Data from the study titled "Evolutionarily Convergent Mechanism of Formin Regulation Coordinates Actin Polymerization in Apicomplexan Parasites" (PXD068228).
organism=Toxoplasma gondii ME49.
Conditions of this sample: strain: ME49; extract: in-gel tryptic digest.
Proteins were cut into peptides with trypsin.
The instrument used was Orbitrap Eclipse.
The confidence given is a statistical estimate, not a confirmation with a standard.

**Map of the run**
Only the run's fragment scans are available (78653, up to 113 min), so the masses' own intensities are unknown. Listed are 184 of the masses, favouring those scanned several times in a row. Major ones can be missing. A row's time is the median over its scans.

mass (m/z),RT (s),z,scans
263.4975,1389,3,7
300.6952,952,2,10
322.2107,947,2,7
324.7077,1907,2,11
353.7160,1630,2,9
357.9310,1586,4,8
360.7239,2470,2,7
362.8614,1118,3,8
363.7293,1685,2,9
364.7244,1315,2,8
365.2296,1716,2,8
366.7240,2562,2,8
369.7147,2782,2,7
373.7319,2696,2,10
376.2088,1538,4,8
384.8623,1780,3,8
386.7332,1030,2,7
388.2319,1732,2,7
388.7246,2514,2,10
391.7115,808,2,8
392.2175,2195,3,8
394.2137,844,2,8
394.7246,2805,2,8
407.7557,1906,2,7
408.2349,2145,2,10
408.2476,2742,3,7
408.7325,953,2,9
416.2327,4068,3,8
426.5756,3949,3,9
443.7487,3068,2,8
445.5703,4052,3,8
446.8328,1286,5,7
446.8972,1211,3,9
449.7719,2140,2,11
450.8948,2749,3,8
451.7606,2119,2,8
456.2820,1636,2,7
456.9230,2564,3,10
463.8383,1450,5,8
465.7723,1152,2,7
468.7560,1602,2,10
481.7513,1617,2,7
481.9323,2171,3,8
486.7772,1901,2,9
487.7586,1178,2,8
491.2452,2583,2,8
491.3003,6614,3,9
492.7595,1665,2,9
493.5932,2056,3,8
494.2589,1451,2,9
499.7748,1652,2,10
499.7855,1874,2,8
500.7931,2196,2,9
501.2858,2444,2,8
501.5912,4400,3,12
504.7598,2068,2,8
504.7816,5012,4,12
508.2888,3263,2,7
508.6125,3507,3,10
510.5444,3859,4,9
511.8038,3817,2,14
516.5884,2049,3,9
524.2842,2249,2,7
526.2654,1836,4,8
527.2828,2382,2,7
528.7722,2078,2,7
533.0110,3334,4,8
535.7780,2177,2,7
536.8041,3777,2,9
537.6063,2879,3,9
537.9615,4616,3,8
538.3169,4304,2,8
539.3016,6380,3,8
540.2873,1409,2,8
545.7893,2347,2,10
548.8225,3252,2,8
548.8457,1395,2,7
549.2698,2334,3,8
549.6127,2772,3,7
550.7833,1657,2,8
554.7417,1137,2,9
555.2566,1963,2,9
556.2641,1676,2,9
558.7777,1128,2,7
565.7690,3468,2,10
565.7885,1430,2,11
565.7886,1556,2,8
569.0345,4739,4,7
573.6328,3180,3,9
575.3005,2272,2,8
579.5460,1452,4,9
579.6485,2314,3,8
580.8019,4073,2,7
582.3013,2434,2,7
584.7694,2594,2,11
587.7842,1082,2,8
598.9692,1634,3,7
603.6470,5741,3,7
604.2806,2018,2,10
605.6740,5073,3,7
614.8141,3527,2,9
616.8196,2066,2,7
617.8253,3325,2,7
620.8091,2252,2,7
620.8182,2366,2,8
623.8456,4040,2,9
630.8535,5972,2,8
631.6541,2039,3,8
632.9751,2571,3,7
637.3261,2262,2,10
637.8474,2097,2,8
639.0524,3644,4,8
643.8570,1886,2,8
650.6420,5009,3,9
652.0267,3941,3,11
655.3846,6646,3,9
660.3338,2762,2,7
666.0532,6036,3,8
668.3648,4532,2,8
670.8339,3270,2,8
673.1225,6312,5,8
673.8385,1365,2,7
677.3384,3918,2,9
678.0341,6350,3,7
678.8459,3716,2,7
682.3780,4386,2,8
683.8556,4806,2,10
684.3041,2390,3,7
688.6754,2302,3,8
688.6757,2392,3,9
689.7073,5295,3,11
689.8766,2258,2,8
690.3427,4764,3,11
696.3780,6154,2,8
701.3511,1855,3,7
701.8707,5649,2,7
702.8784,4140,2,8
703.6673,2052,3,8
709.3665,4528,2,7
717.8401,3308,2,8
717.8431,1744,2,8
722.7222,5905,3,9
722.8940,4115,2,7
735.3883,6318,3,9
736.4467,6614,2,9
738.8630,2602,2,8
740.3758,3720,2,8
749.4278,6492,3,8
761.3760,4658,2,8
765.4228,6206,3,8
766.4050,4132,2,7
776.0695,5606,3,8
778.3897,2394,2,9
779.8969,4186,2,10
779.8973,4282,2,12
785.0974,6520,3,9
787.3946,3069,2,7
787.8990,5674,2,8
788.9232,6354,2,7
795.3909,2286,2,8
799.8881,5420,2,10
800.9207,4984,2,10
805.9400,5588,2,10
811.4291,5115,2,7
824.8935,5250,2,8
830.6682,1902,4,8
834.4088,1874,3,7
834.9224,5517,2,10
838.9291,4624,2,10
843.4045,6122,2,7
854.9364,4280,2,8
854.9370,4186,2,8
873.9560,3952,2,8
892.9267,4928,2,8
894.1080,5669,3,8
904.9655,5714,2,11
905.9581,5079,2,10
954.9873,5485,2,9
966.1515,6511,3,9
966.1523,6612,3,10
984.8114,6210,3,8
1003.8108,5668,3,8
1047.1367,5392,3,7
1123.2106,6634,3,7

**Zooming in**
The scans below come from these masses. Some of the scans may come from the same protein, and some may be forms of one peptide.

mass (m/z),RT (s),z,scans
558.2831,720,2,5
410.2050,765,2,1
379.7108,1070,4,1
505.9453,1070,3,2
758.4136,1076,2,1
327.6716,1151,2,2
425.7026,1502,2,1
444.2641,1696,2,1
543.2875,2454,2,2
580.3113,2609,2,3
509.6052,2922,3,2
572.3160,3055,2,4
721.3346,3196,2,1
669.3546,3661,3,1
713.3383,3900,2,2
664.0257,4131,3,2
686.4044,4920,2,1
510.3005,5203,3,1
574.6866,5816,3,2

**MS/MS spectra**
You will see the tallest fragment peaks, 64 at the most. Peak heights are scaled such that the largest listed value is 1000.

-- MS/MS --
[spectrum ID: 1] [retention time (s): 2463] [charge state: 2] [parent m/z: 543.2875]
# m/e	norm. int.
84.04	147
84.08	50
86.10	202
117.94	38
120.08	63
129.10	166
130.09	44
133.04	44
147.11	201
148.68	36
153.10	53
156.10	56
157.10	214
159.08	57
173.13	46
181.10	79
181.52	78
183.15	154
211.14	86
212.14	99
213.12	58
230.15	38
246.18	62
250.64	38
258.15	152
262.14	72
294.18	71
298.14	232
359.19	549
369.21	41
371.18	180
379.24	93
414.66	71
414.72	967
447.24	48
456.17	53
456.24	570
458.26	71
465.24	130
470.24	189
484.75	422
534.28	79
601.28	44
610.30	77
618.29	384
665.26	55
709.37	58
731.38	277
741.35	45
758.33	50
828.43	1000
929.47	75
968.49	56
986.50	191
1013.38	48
Best candidate: VGTPLC(cam)VPDK, 99%
Protein: Eukaryotic translation initiation factor 5B (TGME49_214270, S8GDQ5)
Annotated peaks: 147.11 (y1) | 262.14 (y2) | 359.19 (y3) | 458.26 (y4) | 618.29 (y5) | 731.38 (y6) | 828.43 (y7) | 414.72 (y7^2) | 929.47 (y8) | 465.24 (y8^2) | 986.50 (y9) | 157.10 (b2) | 258.15 (b3) | 130.09 (y1-NH3) | 456.24 (y8-H2O^2) | 968.49 (y9-H2O) | 484.75 (y9-H2O^2) | 610.30 (b6-H2O) | 709.37 (b7-H2O) | 129.10 (a2) | 230.15 (a3) | 534.28 (prec-H2O^2) | 159.08 (int. GT) | 183.15 (int. PL-CO) | 211.14 (int. PL) | 369.21 (int. GTPL) | 371.18 (int. PLC(cam)) | 470.24 (int. PLC(cam)V) | 84.08 (K-NH3 immonium) | 86.10 (L/I immonium) | 133.04 (C(cam) immonium)

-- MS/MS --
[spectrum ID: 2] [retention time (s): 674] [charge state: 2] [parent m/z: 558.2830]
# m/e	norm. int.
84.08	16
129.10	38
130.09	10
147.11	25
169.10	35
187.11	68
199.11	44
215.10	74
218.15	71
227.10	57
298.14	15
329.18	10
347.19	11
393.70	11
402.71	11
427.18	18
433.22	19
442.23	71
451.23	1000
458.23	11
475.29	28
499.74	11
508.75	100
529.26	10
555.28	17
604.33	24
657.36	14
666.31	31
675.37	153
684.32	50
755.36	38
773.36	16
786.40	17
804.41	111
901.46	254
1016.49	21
Best candidate: VDPEAEKEAK, 99%
Protein: Eukaryotic translation initiation factor 5B (TGME49_214270, S8GDQ5)
Annotated peaks: 147.11 (y1) | 218.15 (y2) | 347.19 (y3) | 475.29 (y4) | 604.33 (y5) | 675.37 (y6) | 804.41 (y7) | 402.71 (y7^2) | 901.46 (y8) | 451.23 (y8^2) | 1016.49 (y9) | 508.75 (y9^2) | 215.10 (b2) | 129.10 (y1-H2O) | 130.09 (y1-NH3) | 329.18 (y3-H2O) | 657.36 (y6-H2O) | 786.40 (y7-H2O) | 393.70 (y7-H2O^2) | 442.23 (y8-H2O^2) | 499.74 (y9-H2O^2) | 187.11 (a2) | 199.11 (int. PE-CO) | 227.10 (int. PE) | 298.14 (int. PEA) | 427.18 (int. PEAE) | 458.23 (int. EAEK) | 555.28 (int. PEAEK) | 684.32 (int. PEAEKE) | 84.08 (K-NH3 immonium)

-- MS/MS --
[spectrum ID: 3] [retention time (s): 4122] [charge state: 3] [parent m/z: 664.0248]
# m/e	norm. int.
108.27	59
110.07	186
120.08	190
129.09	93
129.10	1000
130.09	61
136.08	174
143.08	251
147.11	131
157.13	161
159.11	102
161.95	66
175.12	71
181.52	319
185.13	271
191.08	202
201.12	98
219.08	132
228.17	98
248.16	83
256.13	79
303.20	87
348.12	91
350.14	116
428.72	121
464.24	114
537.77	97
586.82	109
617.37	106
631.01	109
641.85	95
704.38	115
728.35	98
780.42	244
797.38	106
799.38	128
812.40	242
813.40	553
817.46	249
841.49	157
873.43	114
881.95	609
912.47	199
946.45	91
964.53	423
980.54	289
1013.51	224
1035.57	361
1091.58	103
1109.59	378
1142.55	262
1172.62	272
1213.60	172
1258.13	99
Best candidate: VKGEYIQHAFIQAAMGVK, 90%
Protein: Eukaryotic translation initiation factor 5B (TGME49_214270, S8GDQ5)
Annotated peaks: 147.11 (y1) | 303.20 (y3) | 704.38 (y7) | 817.46 (y8) | 964.53 (y9) | 1035.57 (y10) | 1172.62 (y11) | 586.82 (y11^2) | 881.95 (y16^2) | 228.17 (b2) | 129.10 (y1-H2O) | 130.09 (y1-NH3) | 873.43 (y16-NH3^2) | 350.14 (int. GEY) | 110.07 (H immonium) | 120.08 (F immonium) | 136.08 (Y immonium)

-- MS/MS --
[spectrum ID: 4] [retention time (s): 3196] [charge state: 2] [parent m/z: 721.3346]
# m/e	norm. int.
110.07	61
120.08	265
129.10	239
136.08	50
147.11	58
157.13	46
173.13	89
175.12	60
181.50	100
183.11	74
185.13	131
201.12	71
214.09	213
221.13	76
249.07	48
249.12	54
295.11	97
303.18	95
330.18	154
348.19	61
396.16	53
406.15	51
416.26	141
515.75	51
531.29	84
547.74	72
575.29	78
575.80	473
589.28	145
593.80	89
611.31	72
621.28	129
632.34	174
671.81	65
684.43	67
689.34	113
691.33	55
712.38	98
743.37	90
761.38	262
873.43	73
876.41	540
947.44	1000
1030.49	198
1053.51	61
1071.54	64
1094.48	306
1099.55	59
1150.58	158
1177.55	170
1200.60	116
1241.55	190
Best candidate: VTFM(ox)ADETDLAGR, 99%
Protein: Ribosomal protein RPS28 (RPS28, A0A125YJ28)
Annotated peaks: 175.12 (y1) | 303.18 (y3) | 416.26 (y4) | 531.29 (y5) | 632.34 (y6) | 761.38 (y7) | 876.41 (y8) | 947.44 (y9) | 1094.48 (y10) | 547.74 (y10^2) | 1241.55 (y11) | 621.28 (y11^2) | 671.81 (y12^2) | 201.12 (b2) | 348.19 (b3) | 743.37 (y7-H2O) | 1030.49 (y10-CH4SO) | 515.75 (y10-CH4SO^2) | 1177.55 (y11-CH4SO) | 589.28 (y11-CH4SO^2) | 183.11 (b2-H2O) | 330.18 (b3-H2O) | 173.13 (a2) | 689.34 (prec-CH4SO^2) | 157.13 (int. LA-CO) | 185.13 (int. LA) | 221.13 (int. TF-CO) | 249.12 (int. TF) | 295.11 (int. FM(ox)) | 396.16 (int. TFM(ox)) | 120.08 (F immonium)

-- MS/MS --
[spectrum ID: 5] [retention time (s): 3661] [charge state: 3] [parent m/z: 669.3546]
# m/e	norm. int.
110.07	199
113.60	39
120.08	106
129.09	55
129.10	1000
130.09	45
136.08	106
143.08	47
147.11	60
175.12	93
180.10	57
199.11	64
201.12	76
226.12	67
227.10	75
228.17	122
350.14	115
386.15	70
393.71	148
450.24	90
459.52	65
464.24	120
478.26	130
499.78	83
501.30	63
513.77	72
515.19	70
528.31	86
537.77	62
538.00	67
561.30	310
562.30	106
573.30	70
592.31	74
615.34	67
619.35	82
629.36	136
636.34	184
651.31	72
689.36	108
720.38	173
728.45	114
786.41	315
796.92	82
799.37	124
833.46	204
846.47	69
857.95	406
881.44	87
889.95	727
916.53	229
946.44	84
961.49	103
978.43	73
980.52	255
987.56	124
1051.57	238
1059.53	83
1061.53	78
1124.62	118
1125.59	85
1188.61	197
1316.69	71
Against scan 3, this peptide measures about 15.99 Da heavier. Shared peaks include scan 3's b2 and y1. Shifted by that mass: scan 3's y7 to 720.38, y8 to 833.46, y9 to 980.52, y10 to 1051.57, y11 to 1188.61.
Best candidate: VKGEYIQHAFIQAAM(ox)GVK, 99%
Protein: Eukaryotic translation initiation factor 5B (TGME49_214270, S8GDQ5)
Annotated peaks: 147.11 (y1) | 450.24 (y4) | 592.31 (y6) | 720.38 (y7) | 833.46 (y8) | 980.52 (y9) | 1051.57 (y10) | 1188.61 (y11) | 1316.69 (y12) | 796.92 (y14^2) | 889.95 (y16^2) | 636.34 (y17^3) | 228.17 (b2) | 478.26 (b8^2) | 513.77 (b9^2) | 129.10 (y1-H2O) | 130.09 (y1-NH3) | 528.31 (y6-CH4SO) | 916.53 (y9-CH4SO) | 857.95 (y16-CH4SO^2) | 881.44 (y16-NH3^2) | 199.11 (b4-NH3^2) | 350.14 (int. GEY) | 110.07 (H immonium) | 120.08 (F immonium) | 136.08 (Y immonium)

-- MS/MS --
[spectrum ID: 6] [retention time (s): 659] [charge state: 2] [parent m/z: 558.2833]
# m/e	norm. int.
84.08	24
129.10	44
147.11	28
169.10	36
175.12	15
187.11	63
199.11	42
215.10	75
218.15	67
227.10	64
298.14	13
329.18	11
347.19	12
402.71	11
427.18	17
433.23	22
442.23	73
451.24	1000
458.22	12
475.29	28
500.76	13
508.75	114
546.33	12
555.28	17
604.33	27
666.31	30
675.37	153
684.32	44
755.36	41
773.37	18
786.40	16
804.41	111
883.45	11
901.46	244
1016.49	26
The same precursor as scan 2 and at about the same time. Recurring here: scan 2's y5, y6, y7, y7^2, y8, y8^2, y9 and y9^2.
Best candidate: VDPEAEKEAK, 99%
Protein: Eukaryotic translation initiation factor 5B (TGME49_214270, S8GDQ5)
Annotated peaks: 147.11 (y1) | 218.15 (y2) | 347.19 (y3) | 475.29 (y4) | 604.33 (y5) | 675.37 (y6) | 804.41 (y7) | 402.71 (y7^2) | 901.46 (y8) | 451.24 (y8^2) | 1016.49 (y9) | 508.75 (y9^2) | 215.10 (b2) | 129.10 (y1-H2O) | 329.18 (y3-H2O) | 786.40 (y7-H2O) | 883.45 (y8-H2O) | 442.23 (y8-H2O^2) | 187.11 (a2) | 199.11 (int. PE-CO) | 227.10 (int. PE) | 298.14 (int. PEA) | 427.18 (int. PEAE) | 458.22 (int. EAEK) | 555.28 (int. PEAEK) | 684.32 (int. PEAEKE) | 84.08 (K-NH3 immonium)

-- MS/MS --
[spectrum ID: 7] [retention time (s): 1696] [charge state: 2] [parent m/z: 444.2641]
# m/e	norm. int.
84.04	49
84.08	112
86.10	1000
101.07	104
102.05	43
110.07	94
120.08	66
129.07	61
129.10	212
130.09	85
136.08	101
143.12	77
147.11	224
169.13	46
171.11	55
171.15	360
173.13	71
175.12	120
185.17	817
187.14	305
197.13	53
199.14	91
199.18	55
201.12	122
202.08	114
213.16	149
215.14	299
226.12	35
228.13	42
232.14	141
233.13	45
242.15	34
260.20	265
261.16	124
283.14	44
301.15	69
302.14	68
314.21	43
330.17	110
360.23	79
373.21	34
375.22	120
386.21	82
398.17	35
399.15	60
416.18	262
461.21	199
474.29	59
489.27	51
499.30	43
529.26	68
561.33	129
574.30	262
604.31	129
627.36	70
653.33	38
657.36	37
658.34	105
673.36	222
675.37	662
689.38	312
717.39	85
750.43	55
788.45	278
Best candidate: VVSLEVNK, 99%
Protein: Eukaryotic translation initiation factor 5B (TGME49_214270, S8GDQ5)
Annotated peaks: 147.11 (y1) | 261.16 (y2) | 360.23 (y3) | 489.27 (y4) | 689.38 (y6) | 788.45 (y7) | 199.14 (b2) | 129.10 (y1-H2O) | 130.09 (y1-NH3) | 386.21 (y7-NH3^2) | 171.15 (a2) | 330.17 (int. SLE) | 84.04 (E-H2O immonium) | 84.08 (K-NH3 immonium) | 86.10 (L/I immonium) | 102.05 (E immonium)

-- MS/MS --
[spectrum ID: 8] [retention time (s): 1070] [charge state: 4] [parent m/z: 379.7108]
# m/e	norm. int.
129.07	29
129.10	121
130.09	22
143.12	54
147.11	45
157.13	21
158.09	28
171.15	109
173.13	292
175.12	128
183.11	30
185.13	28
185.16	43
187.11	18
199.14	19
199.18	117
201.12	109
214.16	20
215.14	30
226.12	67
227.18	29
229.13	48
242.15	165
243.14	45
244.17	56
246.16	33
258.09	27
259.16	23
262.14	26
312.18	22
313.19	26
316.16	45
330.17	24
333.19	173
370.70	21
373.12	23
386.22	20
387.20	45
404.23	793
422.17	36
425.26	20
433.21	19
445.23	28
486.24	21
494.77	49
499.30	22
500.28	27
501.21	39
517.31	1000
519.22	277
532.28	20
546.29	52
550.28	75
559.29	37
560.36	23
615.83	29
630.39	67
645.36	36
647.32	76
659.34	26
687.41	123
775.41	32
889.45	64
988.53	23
Against scan 7, this peptide measures about 628.30 Da heavier. Recurring here: scan 7's b2 and y1. Shifted by that mass: that scan's y2 to 889.45 (y7 here), y3 to 988.53 (y8 here).
Best candidate: VVSLEVNKKPC(cam)DK, 99%
Protein: Eukaryotic translation initiation factor 5B (TGME49_214270, S8GDQ5)
Annotated peaks: 147.11 (y1) | 262.14 (y2) | 422.17 (y3) | 519.22 (y4) | 647.32 (y5) | 775.41 (y6) | 889.45 (y7) | 445.23 (y7^2) | 988.53 (y8) | 494.77 (y8^2) | 559.29 (y9^2) | 615.83 (y10^2) | 659.34 (y11^2) | 199.14 (b2) | 129.10 (y1-H2O) | 130.09 (y1-NH3) | 501.21 (y4-H2O) | 550.28 (y9-H2O^2) | 171.15 (a2) | 330.17 (int. SLE) | 373.12 (int. PC(cam)D)

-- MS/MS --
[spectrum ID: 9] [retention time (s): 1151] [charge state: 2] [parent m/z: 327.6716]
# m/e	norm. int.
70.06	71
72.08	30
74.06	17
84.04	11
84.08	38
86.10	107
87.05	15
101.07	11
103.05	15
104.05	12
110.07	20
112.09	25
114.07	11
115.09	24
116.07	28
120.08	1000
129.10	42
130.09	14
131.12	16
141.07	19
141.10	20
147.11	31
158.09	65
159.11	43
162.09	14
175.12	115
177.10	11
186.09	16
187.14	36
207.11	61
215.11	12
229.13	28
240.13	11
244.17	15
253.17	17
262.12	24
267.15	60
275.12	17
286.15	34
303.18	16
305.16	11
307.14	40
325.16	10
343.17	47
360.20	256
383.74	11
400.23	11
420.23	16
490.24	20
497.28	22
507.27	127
Best candidate: no peptide assigned

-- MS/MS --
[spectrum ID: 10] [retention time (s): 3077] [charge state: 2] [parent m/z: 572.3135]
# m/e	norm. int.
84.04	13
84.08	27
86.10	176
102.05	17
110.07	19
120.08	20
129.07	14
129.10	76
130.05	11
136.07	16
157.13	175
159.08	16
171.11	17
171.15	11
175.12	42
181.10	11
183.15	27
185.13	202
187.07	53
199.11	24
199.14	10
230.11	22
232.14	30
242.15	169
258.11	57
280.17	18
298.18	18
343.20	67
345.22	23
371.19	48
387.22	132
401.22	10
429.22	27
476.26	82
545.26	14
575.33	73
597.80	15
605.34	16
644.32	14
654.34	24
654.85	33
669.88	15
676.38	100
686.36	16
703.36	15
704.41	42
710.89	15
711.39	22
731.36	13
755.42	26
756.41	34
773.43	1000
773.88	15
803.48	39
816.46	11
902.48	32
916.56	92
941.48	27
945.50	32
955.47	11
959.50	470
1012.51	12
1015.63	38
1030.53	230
Best candidate: IAGEPTVMIGR, 99%
Protein: Eukaryotic translation initiation factor 5B (TGME49_214270, S8GDQ5)
Annotated peaks: 175.12 (y1) | 232.14 (y2) | 345.22 (y3) | 476.26 (y4) | 575.33 (y5) | 676.38 (y6) | 773.43 (y7) | 387.22 (y7^2) | 902.48 (y8) | 959.50 (y9) | 1030.53 (y10) | 185.13 (b2) | 242.15 (b3) | 371.19 (b4) | 755.42 (y7-H2O) | 756.41 (y7-NH3) | 941.48 (y9-H2O) | 157.13 (a2) | 343.20 (a4) | 129.07 (int. AG) | 159.08 (int. GE-CO) | 171.11 (int. IG) | 181.10 (int. PT-H2O) | 187.07 (int. GE) | 199.11 (int. PT) | 258.11 (int. AGE) | 280.17 (int. PTV-H2O) | 298.18 (int. PTV) | 429.22 (int. PTVM) | 84.04 (E-H2O immonium) | 86.10 (L/I immonium) | 102.05 (E immonium)
Probably co-isolated: KVLVVYLGPR [z=2] - 605.34 (y5) | 704.41 (y6) | 803.48 (y7) | 916.56 (y8) | 1015.63 (y9)

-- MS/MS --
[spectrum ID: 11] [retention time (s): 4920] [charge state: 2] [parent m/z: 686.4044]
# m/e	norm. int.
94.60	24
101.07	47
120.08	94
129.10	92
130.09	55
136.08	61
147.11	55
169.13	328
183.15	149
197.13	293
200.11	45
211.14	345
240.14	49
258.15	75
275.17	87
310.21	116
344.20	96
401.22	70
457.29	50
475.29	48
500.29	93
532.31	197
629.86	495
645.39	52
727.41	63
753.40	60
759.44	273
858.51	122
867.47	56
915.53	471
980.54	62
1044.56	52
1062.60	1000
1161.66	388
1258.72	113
Best candidate: IPVFGVNIGTVQK, 99%
Protein: Eukaryotic translation initiation factor 5B (TGME49_214270, S8GDQ5)
Annotated peaks: 147.11 (y1) | 275.17 (y2) | 475.29 (y4) | 532.31 (y5) | 645.39 (y6) | 759.44 (y7) | 858.51 (y8) | 915.53 (y9) | 1062.60 (y10) | 1161.66 (y11) | 1258.72 (y12) | 629.86 (y12^2) | 211.14 (b2) | 310.21 (b3) | 457.29 (b4) | 727.41 (b7) | 129.10 (y1-H2O) | 130.09 (y1-NH3) | 258.15 (y2-NH3) | 980.54 (b10-H2O) | 183.15 (a2) | 169.13 (int. PV-CO) | 197.13 (int. PV) | 344.20 (int. PVF) | 401.22 (int. PVFG) | 500.29 (int. PVFGV) | 101.07 (Q immonium) | 120.08 (F immonium)

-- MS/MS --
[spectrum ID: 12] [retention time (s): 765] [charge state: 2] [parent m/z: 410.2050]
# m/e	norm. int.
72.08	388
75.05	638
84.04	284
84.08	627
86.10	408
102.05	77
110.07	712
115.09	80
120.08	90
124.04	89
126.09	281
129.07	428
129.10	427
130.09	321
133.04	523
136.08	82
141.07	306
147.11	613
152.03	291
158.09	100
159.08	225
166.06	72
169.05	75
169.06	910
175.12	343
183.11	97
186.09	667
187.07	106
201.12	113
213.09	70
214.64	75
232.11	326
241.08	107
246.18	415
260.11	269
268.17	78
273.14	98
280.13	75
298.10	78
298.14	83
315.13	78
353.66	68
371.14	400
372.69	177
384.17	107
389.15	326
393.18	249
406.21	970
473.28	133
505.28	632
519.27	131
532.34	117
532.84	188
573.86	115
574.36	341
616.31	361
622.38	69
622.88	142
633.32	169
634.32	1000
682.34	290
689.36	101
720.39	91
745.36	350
Best candidate: GQEVC(cam)VK, 99%
Protein: Eukaryotic translation initiation factor 5B (TGME49_214270, S8GDQ5)
Annotated peaks: 147.11 (y1) | 246.18 (y2) | 406.21 (y3) | 505.28 (y4) | 634.32 (y5) | 186.09 (b2) | 315.13 (b3) | 129.10 (y1-H2O) | 130.09 (y1-NH3) | 616.31 (y5-H2O) | 745.36 (y6-NH3) | 372.69 (y6-H2O^2) | 169.06 (b2-NH3) | 298.10 (b3-NH3) | 158.09 (a2) | 232.11 (int. VC(cam)-CO) | 260.11 (int. VC(cam)) | 371.14 (int. EVC(cam)-H2O) | 389.15 (int. EVC(cam)) | 72.08 (V immonium) | 84.04 (E-H2O immonium) | 84.08 (K-NH3 immonium) | 102.05 (E immonium) | 133.04 (C(cam) immonium)

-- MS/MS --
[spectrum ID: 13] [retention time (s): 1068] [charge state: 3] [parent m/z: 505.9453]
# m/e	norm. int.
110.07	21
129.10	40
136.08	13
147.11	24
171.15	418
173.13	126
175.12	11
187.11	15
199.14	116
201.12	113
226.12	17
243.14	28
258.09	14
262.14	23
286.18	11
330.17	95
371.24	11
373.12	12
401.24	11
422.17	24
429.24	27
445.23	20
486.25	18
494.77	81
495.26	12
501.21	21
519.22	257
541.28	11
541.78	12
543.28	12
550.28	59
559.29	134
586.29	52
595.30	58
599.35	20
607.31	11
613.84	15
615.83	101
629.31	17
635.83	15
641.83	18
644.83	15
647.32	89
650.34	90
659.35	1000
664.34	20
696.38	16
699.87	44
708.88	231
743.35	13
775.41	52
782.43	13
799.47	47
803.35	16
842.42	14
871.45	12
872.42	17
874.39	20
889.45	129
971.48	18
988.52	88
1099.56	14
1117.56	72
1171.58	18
Same neutral mass as scan 8, at another charge and at about the same time. Recurring here: scan 8's y6, y7, y7^2, y8, y8^2, y9^2, y10^2 and y11^2.
Best candidate: VVSLEVNKKPC(cam)DK, 99%
Protein: Eukaryotic translation initiation factor 5B (TGME49_214270, S8GDQ5)
Annotated peaks: 147.11 (y1) | 262.14 (y2) | 422.17 (y3) | 519.22 (y4) | 647.32 (y5) | 775.41 (y6) | 889.45 (y7) | 445.23 (y7^2) | 988.52 (y8) | 494.77 (y8^2) | 1117.56 (y9) | 559.29 (y9^2) | 615.83 (y10^2) | 659.35 (y11^2) | 708.88 (y12^2) | 199.14 (b2) | 286.18 (b3) | 129.10 (y1-H2O) | 501.21 (y4-H2O) | 629.31 (y5-H2O) | 871.45 (y7-H2O) | 872.42 (y7-NH3) | 486.25 (y8-NH3^2) | 1099.56 (y9-H2O) | 550.28 (y9-H2O^2) | 607.31 (y10-NH3^2) | 650.34 (y11-H2O^2) | 699.87 (y12-H2O^2) | 171.15 (a2) | 173.13 (int. SL-CO) | 187.11 (int. VS) | 201.12 (int. SL) | 243.14 (int. NK) | 258.09 (int. PC(cam)) | 330.17 (int. SLE) | 371.24 (int. NKK) | 373.12 (int. PC(cam)D) | 429.24 (int. VSLE)

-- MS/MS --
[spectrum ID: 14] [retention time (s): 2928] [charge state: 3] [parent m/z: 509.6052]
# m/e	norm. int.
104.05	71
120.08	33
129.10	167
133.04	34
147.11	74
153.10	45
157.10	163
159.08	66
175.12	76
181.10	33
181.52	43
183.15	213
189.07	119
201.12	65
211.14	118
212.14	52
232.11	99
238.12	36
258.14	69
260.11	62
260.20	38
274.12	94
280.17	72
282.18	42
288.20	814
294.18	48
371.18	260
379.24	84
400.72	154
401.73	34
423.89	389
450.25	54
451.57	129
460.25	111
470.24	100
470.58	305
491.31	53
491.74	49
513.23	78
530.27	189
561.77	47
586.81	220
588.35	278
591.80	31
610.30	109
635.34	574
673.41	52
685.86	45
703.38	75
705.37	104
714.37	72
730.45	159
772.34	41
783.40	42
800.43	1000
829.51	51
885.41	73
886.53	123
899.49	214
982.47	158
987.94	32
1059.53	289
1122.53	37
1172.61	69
Relative to scan 1, the neutral mass is about 441.23 Da heavier. Shared peaks include scan 1's b2 and b3. Shifted by that mass: that scan's y1 to 588.35 (y5 here), y2 to 703.38 (y6 here), y3 to 800.43 (y7 here), y4 to 899.49 (y8 here), y5 to 1059.53 (y9 here).
Best candidate: VGTPLC(cam)VPDKGDLR, 99%
Protein: Eukaryotic translation initiation factor 5B (TGME49_214270, S8GDQ5)
Annotated peaks: 175.12 (y1) | 288.20 (y2) | 460.25 (y4) | 588.35 (y5) | 703.38 (y6) | 800.43 (y7) | 400.72 (y7^2) | 899.49 (y8) | 450.25 (y8^2) | 1059.53 (y9) | 530.27 (y9^2) | 1172.61 (y10) | 586.81 (y10^2) | 635.34 (y11^2) | 423.89 (y11^3) | 685.86 (y12^2) | 714.37 (y13^2) | 157.10 (b2) | 258.14 (b3) | 783.40 (y7-NH3) | 610.30 (b6-H2O) | 129.10 (a2) | 159.08 (int. GT) | 183.15 (int. PL-CO) | 211.14 (int. PL) | 232.11 (int. C(cam)V-CO) | 260.11 (int. C(cam)V) | 274.12 (int. LC(cam)) | 371.18 (int. PLC(cam)) | 470.24 (int. PLC(cam)V) | 513.23 (int. PDKGD) | 133.04 (C(cam) immonium)

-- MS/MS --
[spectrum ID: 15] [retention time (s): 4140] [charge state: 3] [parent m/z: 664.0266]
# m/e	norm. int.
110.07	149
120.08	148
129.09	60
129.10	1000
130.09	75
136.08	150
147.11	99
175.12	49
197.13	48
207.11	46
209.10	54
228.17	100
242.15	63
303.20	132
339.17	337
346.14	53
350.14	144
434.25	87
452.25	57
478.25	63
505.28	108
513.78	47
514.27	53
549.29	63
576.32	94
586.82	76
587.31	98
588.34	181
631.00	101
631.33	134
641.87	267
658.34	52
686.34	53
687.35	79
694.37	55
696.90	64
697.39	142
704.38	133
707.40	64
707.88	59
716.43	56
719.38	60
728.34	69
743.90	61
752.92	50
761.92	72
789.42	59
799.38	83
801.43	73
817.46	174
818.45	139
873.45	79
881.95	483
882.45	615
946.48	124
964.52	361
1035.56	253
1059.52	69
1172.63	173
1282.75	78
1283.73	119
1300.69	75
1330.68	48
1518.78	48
Same precursor as scan 3 and at about the same time. Recurring here: that scan's y3, y7, y8, y9, y10, y11, y11^2 and y16^2.
Best candidate: VKGEYIQHAFIQAAMGVK, 99%
Protein: Eukaryotic translation initiation factor 5B (TGME49_214270, S8GDQ5)
Annotated peaks: 147.11 (y1) | 303.20 (y3) | 434.25 (y4) | 505.28 (y5) | 576.32 (y6) | 704.38 (y7) | 817.46 (y8) | 964.52 (y9) | 1035.56 (y10) | 1172.63 (y11) | 586.82 (y11^2) | 1300.69 (y12) | 881.95 (y16^2) | 631.00 (y17^3) | 228.17 (b2) | 818.45 (b7) | 478.25 (b8^2) | 513.78 (b9^2) | 587.31 (b10^2) | 707.88 (b12^2) | 129.10 (y1-H2O) | 130.09 (y1-NH3) | 687.35 (y7-NH3) | 873.45 (y16-NH3^2) | 801.43 (b7-NH3) | 209.10 (int. HA) | 242.15 (int. IQ) | 350.14 (int. GEY) | 110.07 (H immonium) | 120.08 (F immonium) | 136.08 (Y immonium) | 631.33 (y17^3 isotope) | 882.45 (y16^2 isotope)

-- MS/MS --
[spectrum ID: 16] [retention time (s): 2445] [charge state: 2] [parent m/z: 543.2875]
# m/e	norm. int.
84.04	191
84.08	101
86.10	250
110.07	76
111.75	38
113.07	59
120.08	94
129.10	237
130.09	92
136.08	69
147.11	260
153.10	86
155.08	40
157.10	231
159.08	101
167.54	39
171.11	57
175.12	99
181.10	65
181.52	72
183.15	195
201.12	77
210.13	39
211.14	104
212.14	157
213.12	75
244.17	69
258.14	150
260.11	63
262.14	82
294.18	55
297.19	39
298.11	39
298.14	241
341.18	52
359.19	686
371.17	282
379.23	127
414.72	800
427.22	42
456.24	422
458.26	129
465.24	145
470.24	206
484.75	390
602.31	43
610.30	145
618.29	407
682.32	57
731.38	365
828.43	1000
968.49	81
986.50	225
The same precursor as scan 1 and at about the same time. Recurring here: scan 1's y3, y4, y5, y6, y7, y7^2, y8^2 and y9.
Best candidate: VGTPLC(cam)VPDK, 99%
Protein: Eukaryotic translation initiation factor 5B (TGME49_214270, S8GDQ5)
Annotated peaks: 147.11 (y1) | 262.14 (y2) | 359.19 (y3) | 458.26 (y4) | 618.29 (y5) | 731.38 (y6) | 828.43 (y7) | 414.72 (y7^2) | 465.24 (y8^2) | 986.50 (y9) | 157.10 (b2) | 258.14 (b3) | 130.09 (y1-NH3) | 341.18 (y3-H2O) | 456.24 (y8-H2O^2) | 968.49 (y9-H2O) | 484.75 (y9-H2O^2) | 610.30 (b6-H2O) | 129.10 (a2) | 159.08 (int. GT) | 183.15 (int. PL-CO) | 211.14 (int. PL) | 260.11 (int. C(cam)V) | 371.17 (int. PLC(cam)) | 470.24 (int. PLC(cam)V) | 682.32 (int. PLC(cam)VPD) | 84.08 (K-NH3 immonium) | 86.10 (L/I immonium)

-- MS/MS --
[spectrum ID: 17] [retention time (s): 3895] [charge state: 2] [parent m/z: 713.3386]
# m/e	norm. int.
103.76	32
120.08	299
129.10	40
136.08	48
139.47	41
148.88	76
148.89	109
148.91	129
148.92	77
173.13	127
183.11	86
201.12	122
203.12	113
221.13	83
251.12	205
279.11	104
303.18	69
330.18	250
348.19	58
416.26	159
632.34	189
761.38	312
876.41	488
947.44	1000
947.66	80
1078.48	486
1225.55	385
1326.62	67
Relative to scan 4, this peptide measures about 15.99 Da lighter. Shared peaks include that scan's b2, b3, y3, y4, y6, y7, y8 and y9. Shifted by that mass: scan 4's y10 to 1078.48, y11 to 1225.55.
Best candidate: VTFMADETDLAGR, 99%
Protein: Ribosomal protein RPS28 (RPS28, A0A125YJ28)
Annotated peaks: 303.18 (y3) | 416.26 (y4) | 632.34 (y6) | 761.38 (y7) | 876.41 (y8) | 947.44 (y9) | 1078.48 (y10) | 1225.55 (y11) | 201.12 (b2) | 348.19 (b3) | 183.11 (b2-H2O) | 330.18 (b3-H2O) | 173.13 (a2) | 251.12 (int. FM-CO) | 279.11 (int. FM) | 120.08 (F immonium)

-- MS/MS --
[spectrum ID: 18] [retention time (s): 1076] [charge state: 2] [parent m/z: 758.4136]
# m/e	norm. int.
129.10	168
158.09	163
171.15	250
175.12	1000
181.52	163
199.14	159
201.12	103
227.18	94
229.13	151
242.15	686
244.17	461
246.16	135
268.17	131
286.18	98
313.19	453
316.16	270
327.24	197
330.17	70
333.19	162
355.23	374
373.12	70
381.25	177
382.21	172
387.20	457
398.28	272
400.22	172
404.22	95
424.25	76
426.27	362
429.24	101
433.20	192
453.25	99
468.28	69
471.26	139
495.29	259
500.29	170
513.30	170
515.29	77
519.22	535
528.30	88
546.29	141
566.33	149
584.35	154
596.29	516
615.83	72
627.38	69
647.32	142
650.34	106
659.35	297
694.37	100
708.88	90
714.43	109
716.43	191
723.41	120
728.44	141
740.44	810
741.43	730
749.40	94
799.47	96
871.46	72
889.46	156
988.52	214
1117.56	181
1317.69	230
The same neutral mass as scan 13, in a different charge state and at about the same time. Recurring here: that scan's y4, y5, y7, y8, y9, y10^2, y11^2 and y12^2.
Best candidate: VVSLEVNKKPC(cam)DK, 99%
Protein: Eukaryotic translation initiation factor 5B (TGME49_214270, S8GDQ5)
Annotated peaks: 519.22 (y4) | 647.32 (y5) | 889.46 (y7) | 988.52 (y8) | 1117.56 (y9) | 615.83 (y10^2) | 1317.69 (y11) | 659.35 (y11^2) | 708.88 (y12^2) | 199.14 (b2) | 286.18 (b3) | 528.30 (b5) | 627.38 (b6) | 741.43 (b7) | 129.10 (y1-H2O) | 871.46 (y7-H2O) | 650.34 (y11-H2O^2) | 268.17 (b3-H2O) | 381.25 (b4-H2O) | 723.41 (b7-H2O) | 171.15 (a2) | 749.40 (prec-H2O^2) | 330.17 (int. SLE) | 373.12 (int. PC(cam)D) | 429.24 (int. VSLE) | 471.26 (int. EVNK)

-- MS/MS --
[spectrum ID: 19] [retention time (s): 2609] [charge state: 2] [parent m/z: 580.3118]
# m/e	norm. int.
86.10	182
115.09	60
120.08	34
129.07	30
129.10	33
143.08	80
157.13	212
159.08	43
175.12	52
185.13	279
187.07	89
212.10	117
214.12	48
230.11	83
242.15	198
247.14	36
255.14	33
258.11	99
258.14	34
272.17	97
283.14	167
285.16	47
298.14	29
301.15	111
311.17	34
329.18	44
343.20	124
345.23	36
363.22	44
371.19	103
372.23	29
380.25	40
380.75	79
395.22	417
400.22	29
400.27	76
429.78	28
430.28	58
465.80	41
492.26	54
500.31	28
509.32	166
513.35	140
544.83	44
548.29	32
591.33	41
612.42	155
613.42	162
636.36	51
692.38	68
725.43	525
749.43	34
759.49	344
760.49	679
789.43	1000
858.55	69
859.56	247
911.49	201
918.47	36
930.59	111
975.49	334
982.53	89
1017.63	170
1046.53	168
Relative to scan 10, the neutral mass is about 16.00 Da heavier. The peaks in common include scan 10's b2, b3, b4, y1 and y3. Moved by the same mass, divided by the ion's charge: that scan's y4 to 492.26, y5 to 591.33, y6 to 692.38, y7 to 789.43, y7^2 to 395.22.
Best candidate: IAGEPTVM(ox)IGR, 99%
Protein: Eukaryotic translation initiation factor 5B (TGME49_214270, S8GDQ5)
Annotated peaks: 175.12 (y1) | 345.23 (y3) | 492.26 (y4) | 591.33 (y5) | 692.38 (y6) | 789.43 (y7) | 395.22 (y7^2) | 918.47 (y8) | 975.49 (y9) | 1046.53 (y10) | 185.13 (b2) | 242.15 (b3) | 371.19 (b4) | 725.43 (y7-CH4SO) | 363.22 (y7-CH4SO^2) | 911.49 (y9-CH4SO) | 982.53 (y10-CH4SO) | 157.13 (a2) | 343.20 (a4) | 258.11 (int. AGE) | 86.10 (L/I immonium)
Probably co-isolated: AASAVFVLKPR [z=2] - 143.08 (b2) | 230.11 (b3) | 272.17 (y2) | 301.15 (b4) | 400.22 (b5) | 400.27 (y3) | 513.35 (y4) | 612.42 (y5) | 759.49 (y6) | 858.55 (y7)

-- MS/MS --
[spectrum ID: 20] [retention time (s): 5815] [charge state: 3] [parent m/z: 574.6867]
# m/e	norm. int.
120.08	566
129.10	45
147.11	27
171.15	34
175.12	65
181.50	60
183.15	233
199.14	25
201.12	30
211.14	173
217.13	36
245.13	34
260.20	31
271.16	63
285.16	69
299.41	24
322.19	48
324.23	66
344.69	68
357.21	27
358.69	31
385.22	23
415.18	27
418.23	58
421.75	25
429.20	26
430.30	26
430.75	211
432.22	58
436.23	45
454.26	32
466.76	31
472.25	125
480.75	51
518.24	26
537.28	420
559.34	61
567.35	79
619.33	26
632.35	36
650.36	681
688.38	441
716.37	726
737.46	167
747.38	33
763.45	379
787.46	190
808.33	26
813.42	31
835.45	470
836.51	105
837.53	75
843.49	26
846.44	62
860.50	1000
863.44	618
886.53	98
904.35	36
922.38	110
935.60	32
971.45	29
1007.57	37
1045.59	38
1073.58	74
Best candidate: KDPLILGVVVEEGILK, 90%
Protein: Eukaryotic translation initiation factor 5B (TGME49_214270, S8GDQ5)
Annotated peaks: 147.11 (y1) | 260.20 (y2) | 430.30 (y4) | 559.34 (y5) | 688.38 (y6) | 344.69 (y6^2) | 787.46 (y7) | 886.53 (y8) | 454.26 (b4) | 567.35 (b5) | 737.46 (b7) | 935.60 (b9) | 129.10 (y1-H2O) | 385.22 (y7-H2O^2)
Probably co-isolated: LRDSPFFPLLTNFR [z=3] - 175.12 (y1) | 322.19 (y2) | 436.23 (y3) | 472.25 (b4) | 537.28 (y4) | 650.36 (y5) | 716.37 (b6) | 763.45 (y6) | 860.50 (y7) | 863.44 (b7) | 1007.57 (y8) | 1073.58 (b9)

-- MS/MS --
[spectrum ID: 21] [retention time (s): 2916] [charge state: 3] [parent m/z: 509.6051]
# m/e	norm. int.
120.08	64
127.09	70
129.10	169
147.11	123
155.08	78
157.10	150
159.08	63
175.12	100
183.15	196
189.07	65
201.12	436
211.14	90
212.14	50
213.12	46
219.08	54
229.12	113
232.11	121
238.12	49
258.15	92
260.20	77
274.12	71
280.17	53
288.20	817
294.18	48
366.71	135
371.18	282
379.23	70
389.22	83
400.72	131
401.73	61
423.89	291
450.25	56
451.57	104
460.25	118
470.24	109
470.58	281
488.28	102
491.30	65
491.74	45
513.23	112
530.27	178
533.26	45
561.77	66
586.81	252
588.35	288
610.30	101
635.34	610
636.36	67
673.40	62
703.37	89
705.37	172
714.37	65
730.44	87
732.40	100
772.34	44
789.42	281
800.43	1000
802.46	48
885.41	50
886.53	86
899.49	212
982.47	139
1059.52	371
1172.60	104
Same precursor as scan 14 and at about the same time. Recurring here: scan 14's y8^2, y9, y9^2, y10, y10^2, y11^2, y11^3 and y13^2.
Best candidate: VGTPLC(cam)VPDKGDLR, 99%
Protein: Eukaryotic translation initiation factor 5B (TGME49_214270, S8GDQ5)
Annotated peaks: 175.12 (y1) | 288.20 (y2) | 460.25 (y4) | 588.35 (y5) | 703.37 (y6) | 800.43 (y7) | 400.72 (y7^2) | 899.49 (y8) | 450.25 (y8^2) | 1059.52 (y9) | 530.27 (y9^2) | 1172.60 (y10) | 586.81 (y10^2) | 635.34 (y11^2) | 423.89 (y11^3) | 714.37 (y13^2) | 157.10 (b2) | 258.15 (b3) | 610.30 (b6-H2O) | 129.10 (a2) | 159.08 (int. GT) | 183.15 (int. PL-CO) | 201.12 (int. DL-CO) | 211.14 (int. PL) | 229.12 (int. DL) | 274.12 (int. LC(cam)) | 371.18 (int. PLC(cam)) | 470.24 (int. PLC(cam)V) | 513.23 (int. PDKGD)

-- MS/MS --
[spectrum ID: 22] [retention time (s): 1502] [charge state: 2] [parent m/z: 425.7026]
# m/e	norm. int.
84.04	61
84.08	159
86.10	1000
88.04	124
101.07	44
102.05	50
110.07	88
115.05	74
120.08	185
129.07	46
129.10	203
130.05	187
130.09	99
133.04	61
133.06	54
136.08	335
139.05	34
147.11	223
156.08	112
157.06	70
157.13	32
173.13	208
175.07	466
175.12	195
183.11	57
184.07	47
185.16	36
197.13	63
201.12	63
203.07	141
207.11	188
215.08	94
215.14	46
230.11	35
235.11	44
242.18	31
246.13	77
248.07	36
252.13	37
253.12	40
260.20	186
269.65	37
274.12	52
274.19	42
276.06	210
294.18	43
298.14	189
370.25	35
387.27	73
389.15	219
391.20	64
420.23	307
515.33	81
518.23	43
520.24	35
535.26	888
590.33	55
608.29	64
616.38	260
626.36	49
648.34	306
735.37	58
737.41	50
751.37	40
Best candidate: DSIDC(cam)LK, 99%
Protein: Eukaryotic translation initiation factor 5B (TGME49_214270, S8GDQ5)
Annotated peaks: 147.11 (y1) | 260.20 (y2) | 420.23 (y3) | 535.26 (y4) | 648.34 (y5) | 735.37 (y6) | 203.07 (b2) | 129.10 (y1-H2O) | 130.09 (y1-NH3) | 242.18 (y2-H2O) | 518.23 (y4-NH3) | 298.14 (b3-H2O) | 88.04 (a1) | 175.07 (a2) | 173.13 (int. SI-CO) | 183.11 (int. SI-H2O) | 201.12 (int. SI) | 246.13 (int. C(cam)L-CO) | 248.07 (int. DC(cam)-CO) | 274.12 (int. C(cam)L) | 276.06 (int. DC(cam)) | 389.15 (int. IDC(cam)) | 84.08 (K-NH3 immonium) | 86.10 (L/I immonium) | 133.04 (C(cam) immonium)

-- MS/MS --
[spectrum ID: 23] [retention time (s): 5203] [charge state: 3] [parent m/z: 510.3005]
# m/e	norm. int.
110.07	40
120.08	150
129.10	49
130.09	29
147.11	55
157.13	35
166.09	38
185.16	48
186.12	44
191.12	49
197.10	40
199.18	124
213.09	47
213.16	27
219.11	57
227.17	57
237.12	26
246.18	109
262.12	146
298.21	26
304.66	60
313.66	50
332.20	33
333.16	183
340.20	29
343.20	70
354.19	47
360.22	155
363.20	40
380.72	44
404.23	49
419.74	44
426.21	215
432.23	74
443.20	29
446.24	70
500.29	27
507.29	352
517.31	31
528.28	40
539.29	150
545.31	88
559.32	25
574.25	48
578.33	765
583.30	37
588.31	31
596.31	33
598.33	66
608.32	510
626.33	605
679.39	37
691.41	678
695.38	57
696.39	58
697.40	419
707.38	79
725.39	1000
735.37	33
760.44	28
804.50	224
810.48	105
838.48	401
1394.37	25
Best candidate: GRPDLSVILAFNVK, 99%
Protein: Eukaryotic translation initiation factor 5B (TGME49_214270, S8GDQ5)
Annotated peaks: 147.11 (y1) | 246.18 (y2) | 360.22 (y3) | 507.29 (y4) | 578.33 (y5) | 691.41 (y6) | 804.50 (y7) | 426.21 (b4) | 539.29 (b5) | 626.33 (b6) | 313.66 (b6^2) | 725.39 (b7) | 363.20 (b7^2) | 838.48 (b8) | 419.74 (b8^2) | 129.10 (y1-H2O) | 130.09 (y1-NH3) | 343.20 (y3-NH3) | 197.10 (b2-NH3) | 608.32 (b6-H2O) | 304.66 (b6-H2O^2) | 707.38 (b7-H2O) | 354.19 (b7-H2O^2) | 598.33 (a6) | 697.40 (a7) | 810.48 (a8) | 185.16 (int. VI-CO) | 191.12 (int. AF-CO) | 199.18 (int. IL-CO) | 213.09 (int. PD) | 213.16 (int. VI) | 219.11 (int. AF) | 227.17 (int. IL) | 262.12 (int. FN) | 298.21 (int. ILA) | 332.20 (int. LAF) | 333.16 (int. AFN) | 432.23 (int. AFNV) | 446.24 (int. LAFN) | 120.08 (F immonium)

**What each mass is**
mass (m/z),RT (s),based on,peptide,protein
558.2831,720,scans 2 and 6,VDPEAEKEAK,Eukaryotic translation initiation factor 5B (S8GDQ5)
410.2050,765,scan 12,GQEVC(cam)VK,Eukaryotic translation initiation factor 5B (S8GDQ5)
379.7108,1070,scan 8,VVSLEVNKKPC(cam)DK,Eukaryotic translation initiation factor 5B (S8GDQ5)
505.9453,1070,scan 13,VVSLEVNKKPC(cam)DK,Eukaryotic translation initiation factor 5B (S8GDQ5)
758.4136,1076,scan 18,VVSLEVNKKPC(cam)DK,Eukaryotic translation initiation factor 5B (S8GDQ5)
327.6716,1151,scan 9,unknown,-
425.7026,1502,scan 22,DSIDC(cam)LK,Eukaryotic translation initiation factor 5B (S8GDQ5)
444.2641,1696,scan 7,VVSLEVNK,Eukaryotic translation initiation factor 5B (S8GDQ5)
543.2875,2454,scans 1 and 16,VGTPLC(cam)VPDK,Eukaryotic translation initiation factor 5B (S8GDQ5)
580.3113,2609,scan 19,IAGEPTVM(ox)IGR,Eukaryotic translation initiation factor 5B (S8GDQ5)
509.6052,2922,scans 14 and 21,VGTPLC(cam)VPDKGDLR,Eukaryotic translation initiation factor 5B (S8GDQ5)
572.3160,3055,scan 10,IAGEPTVMIGR,Eukaryotic translation initiation factor 5B (S8GDQ5)
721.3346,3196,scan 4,VTFM(ox)ADETDLAGR,RPS28
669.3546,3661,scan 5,VKGEYIQHAFIQAAM(ox)GVK,Eukaryotic translation initiation factor 5B (S8GDQ5)
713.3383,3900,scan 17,VTFMADETDLAGR,RPS28
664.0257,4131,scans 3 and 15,VKGEYIQHAFIQAAMGVK,Eukaryotic translation initiation factor 5B (S8GDQ5)
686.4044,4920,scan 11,IPVFGVNIGTVQK,Eukaryotic translation initiation factor 5B (S8GDQ5)
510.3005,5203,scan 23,GRPDLSVILAFNVK,Eukaryotic translation initiation factor 5B (S8GDQ5)
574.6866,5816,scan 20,KDPLILGVVVEEGILK,Eukaryotic translation initiation factor 5B (S8GDQ5)

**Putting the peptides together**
- Scans 1, 2, 3, 5, 6, 7, 8, 10, 11, 12, 13, 14, 15, 16, 18, 19, 20, 21, 22 and 23: 12 peptides of Eukaryotic translation initiation factor 5B (TGME49_214270, S8GDQ5). These scans cover residues 841-858, 929-941, 954-977, 1032-1061, 1065-1077, 1081-1098 and 1113-1119 of its 1144 residues.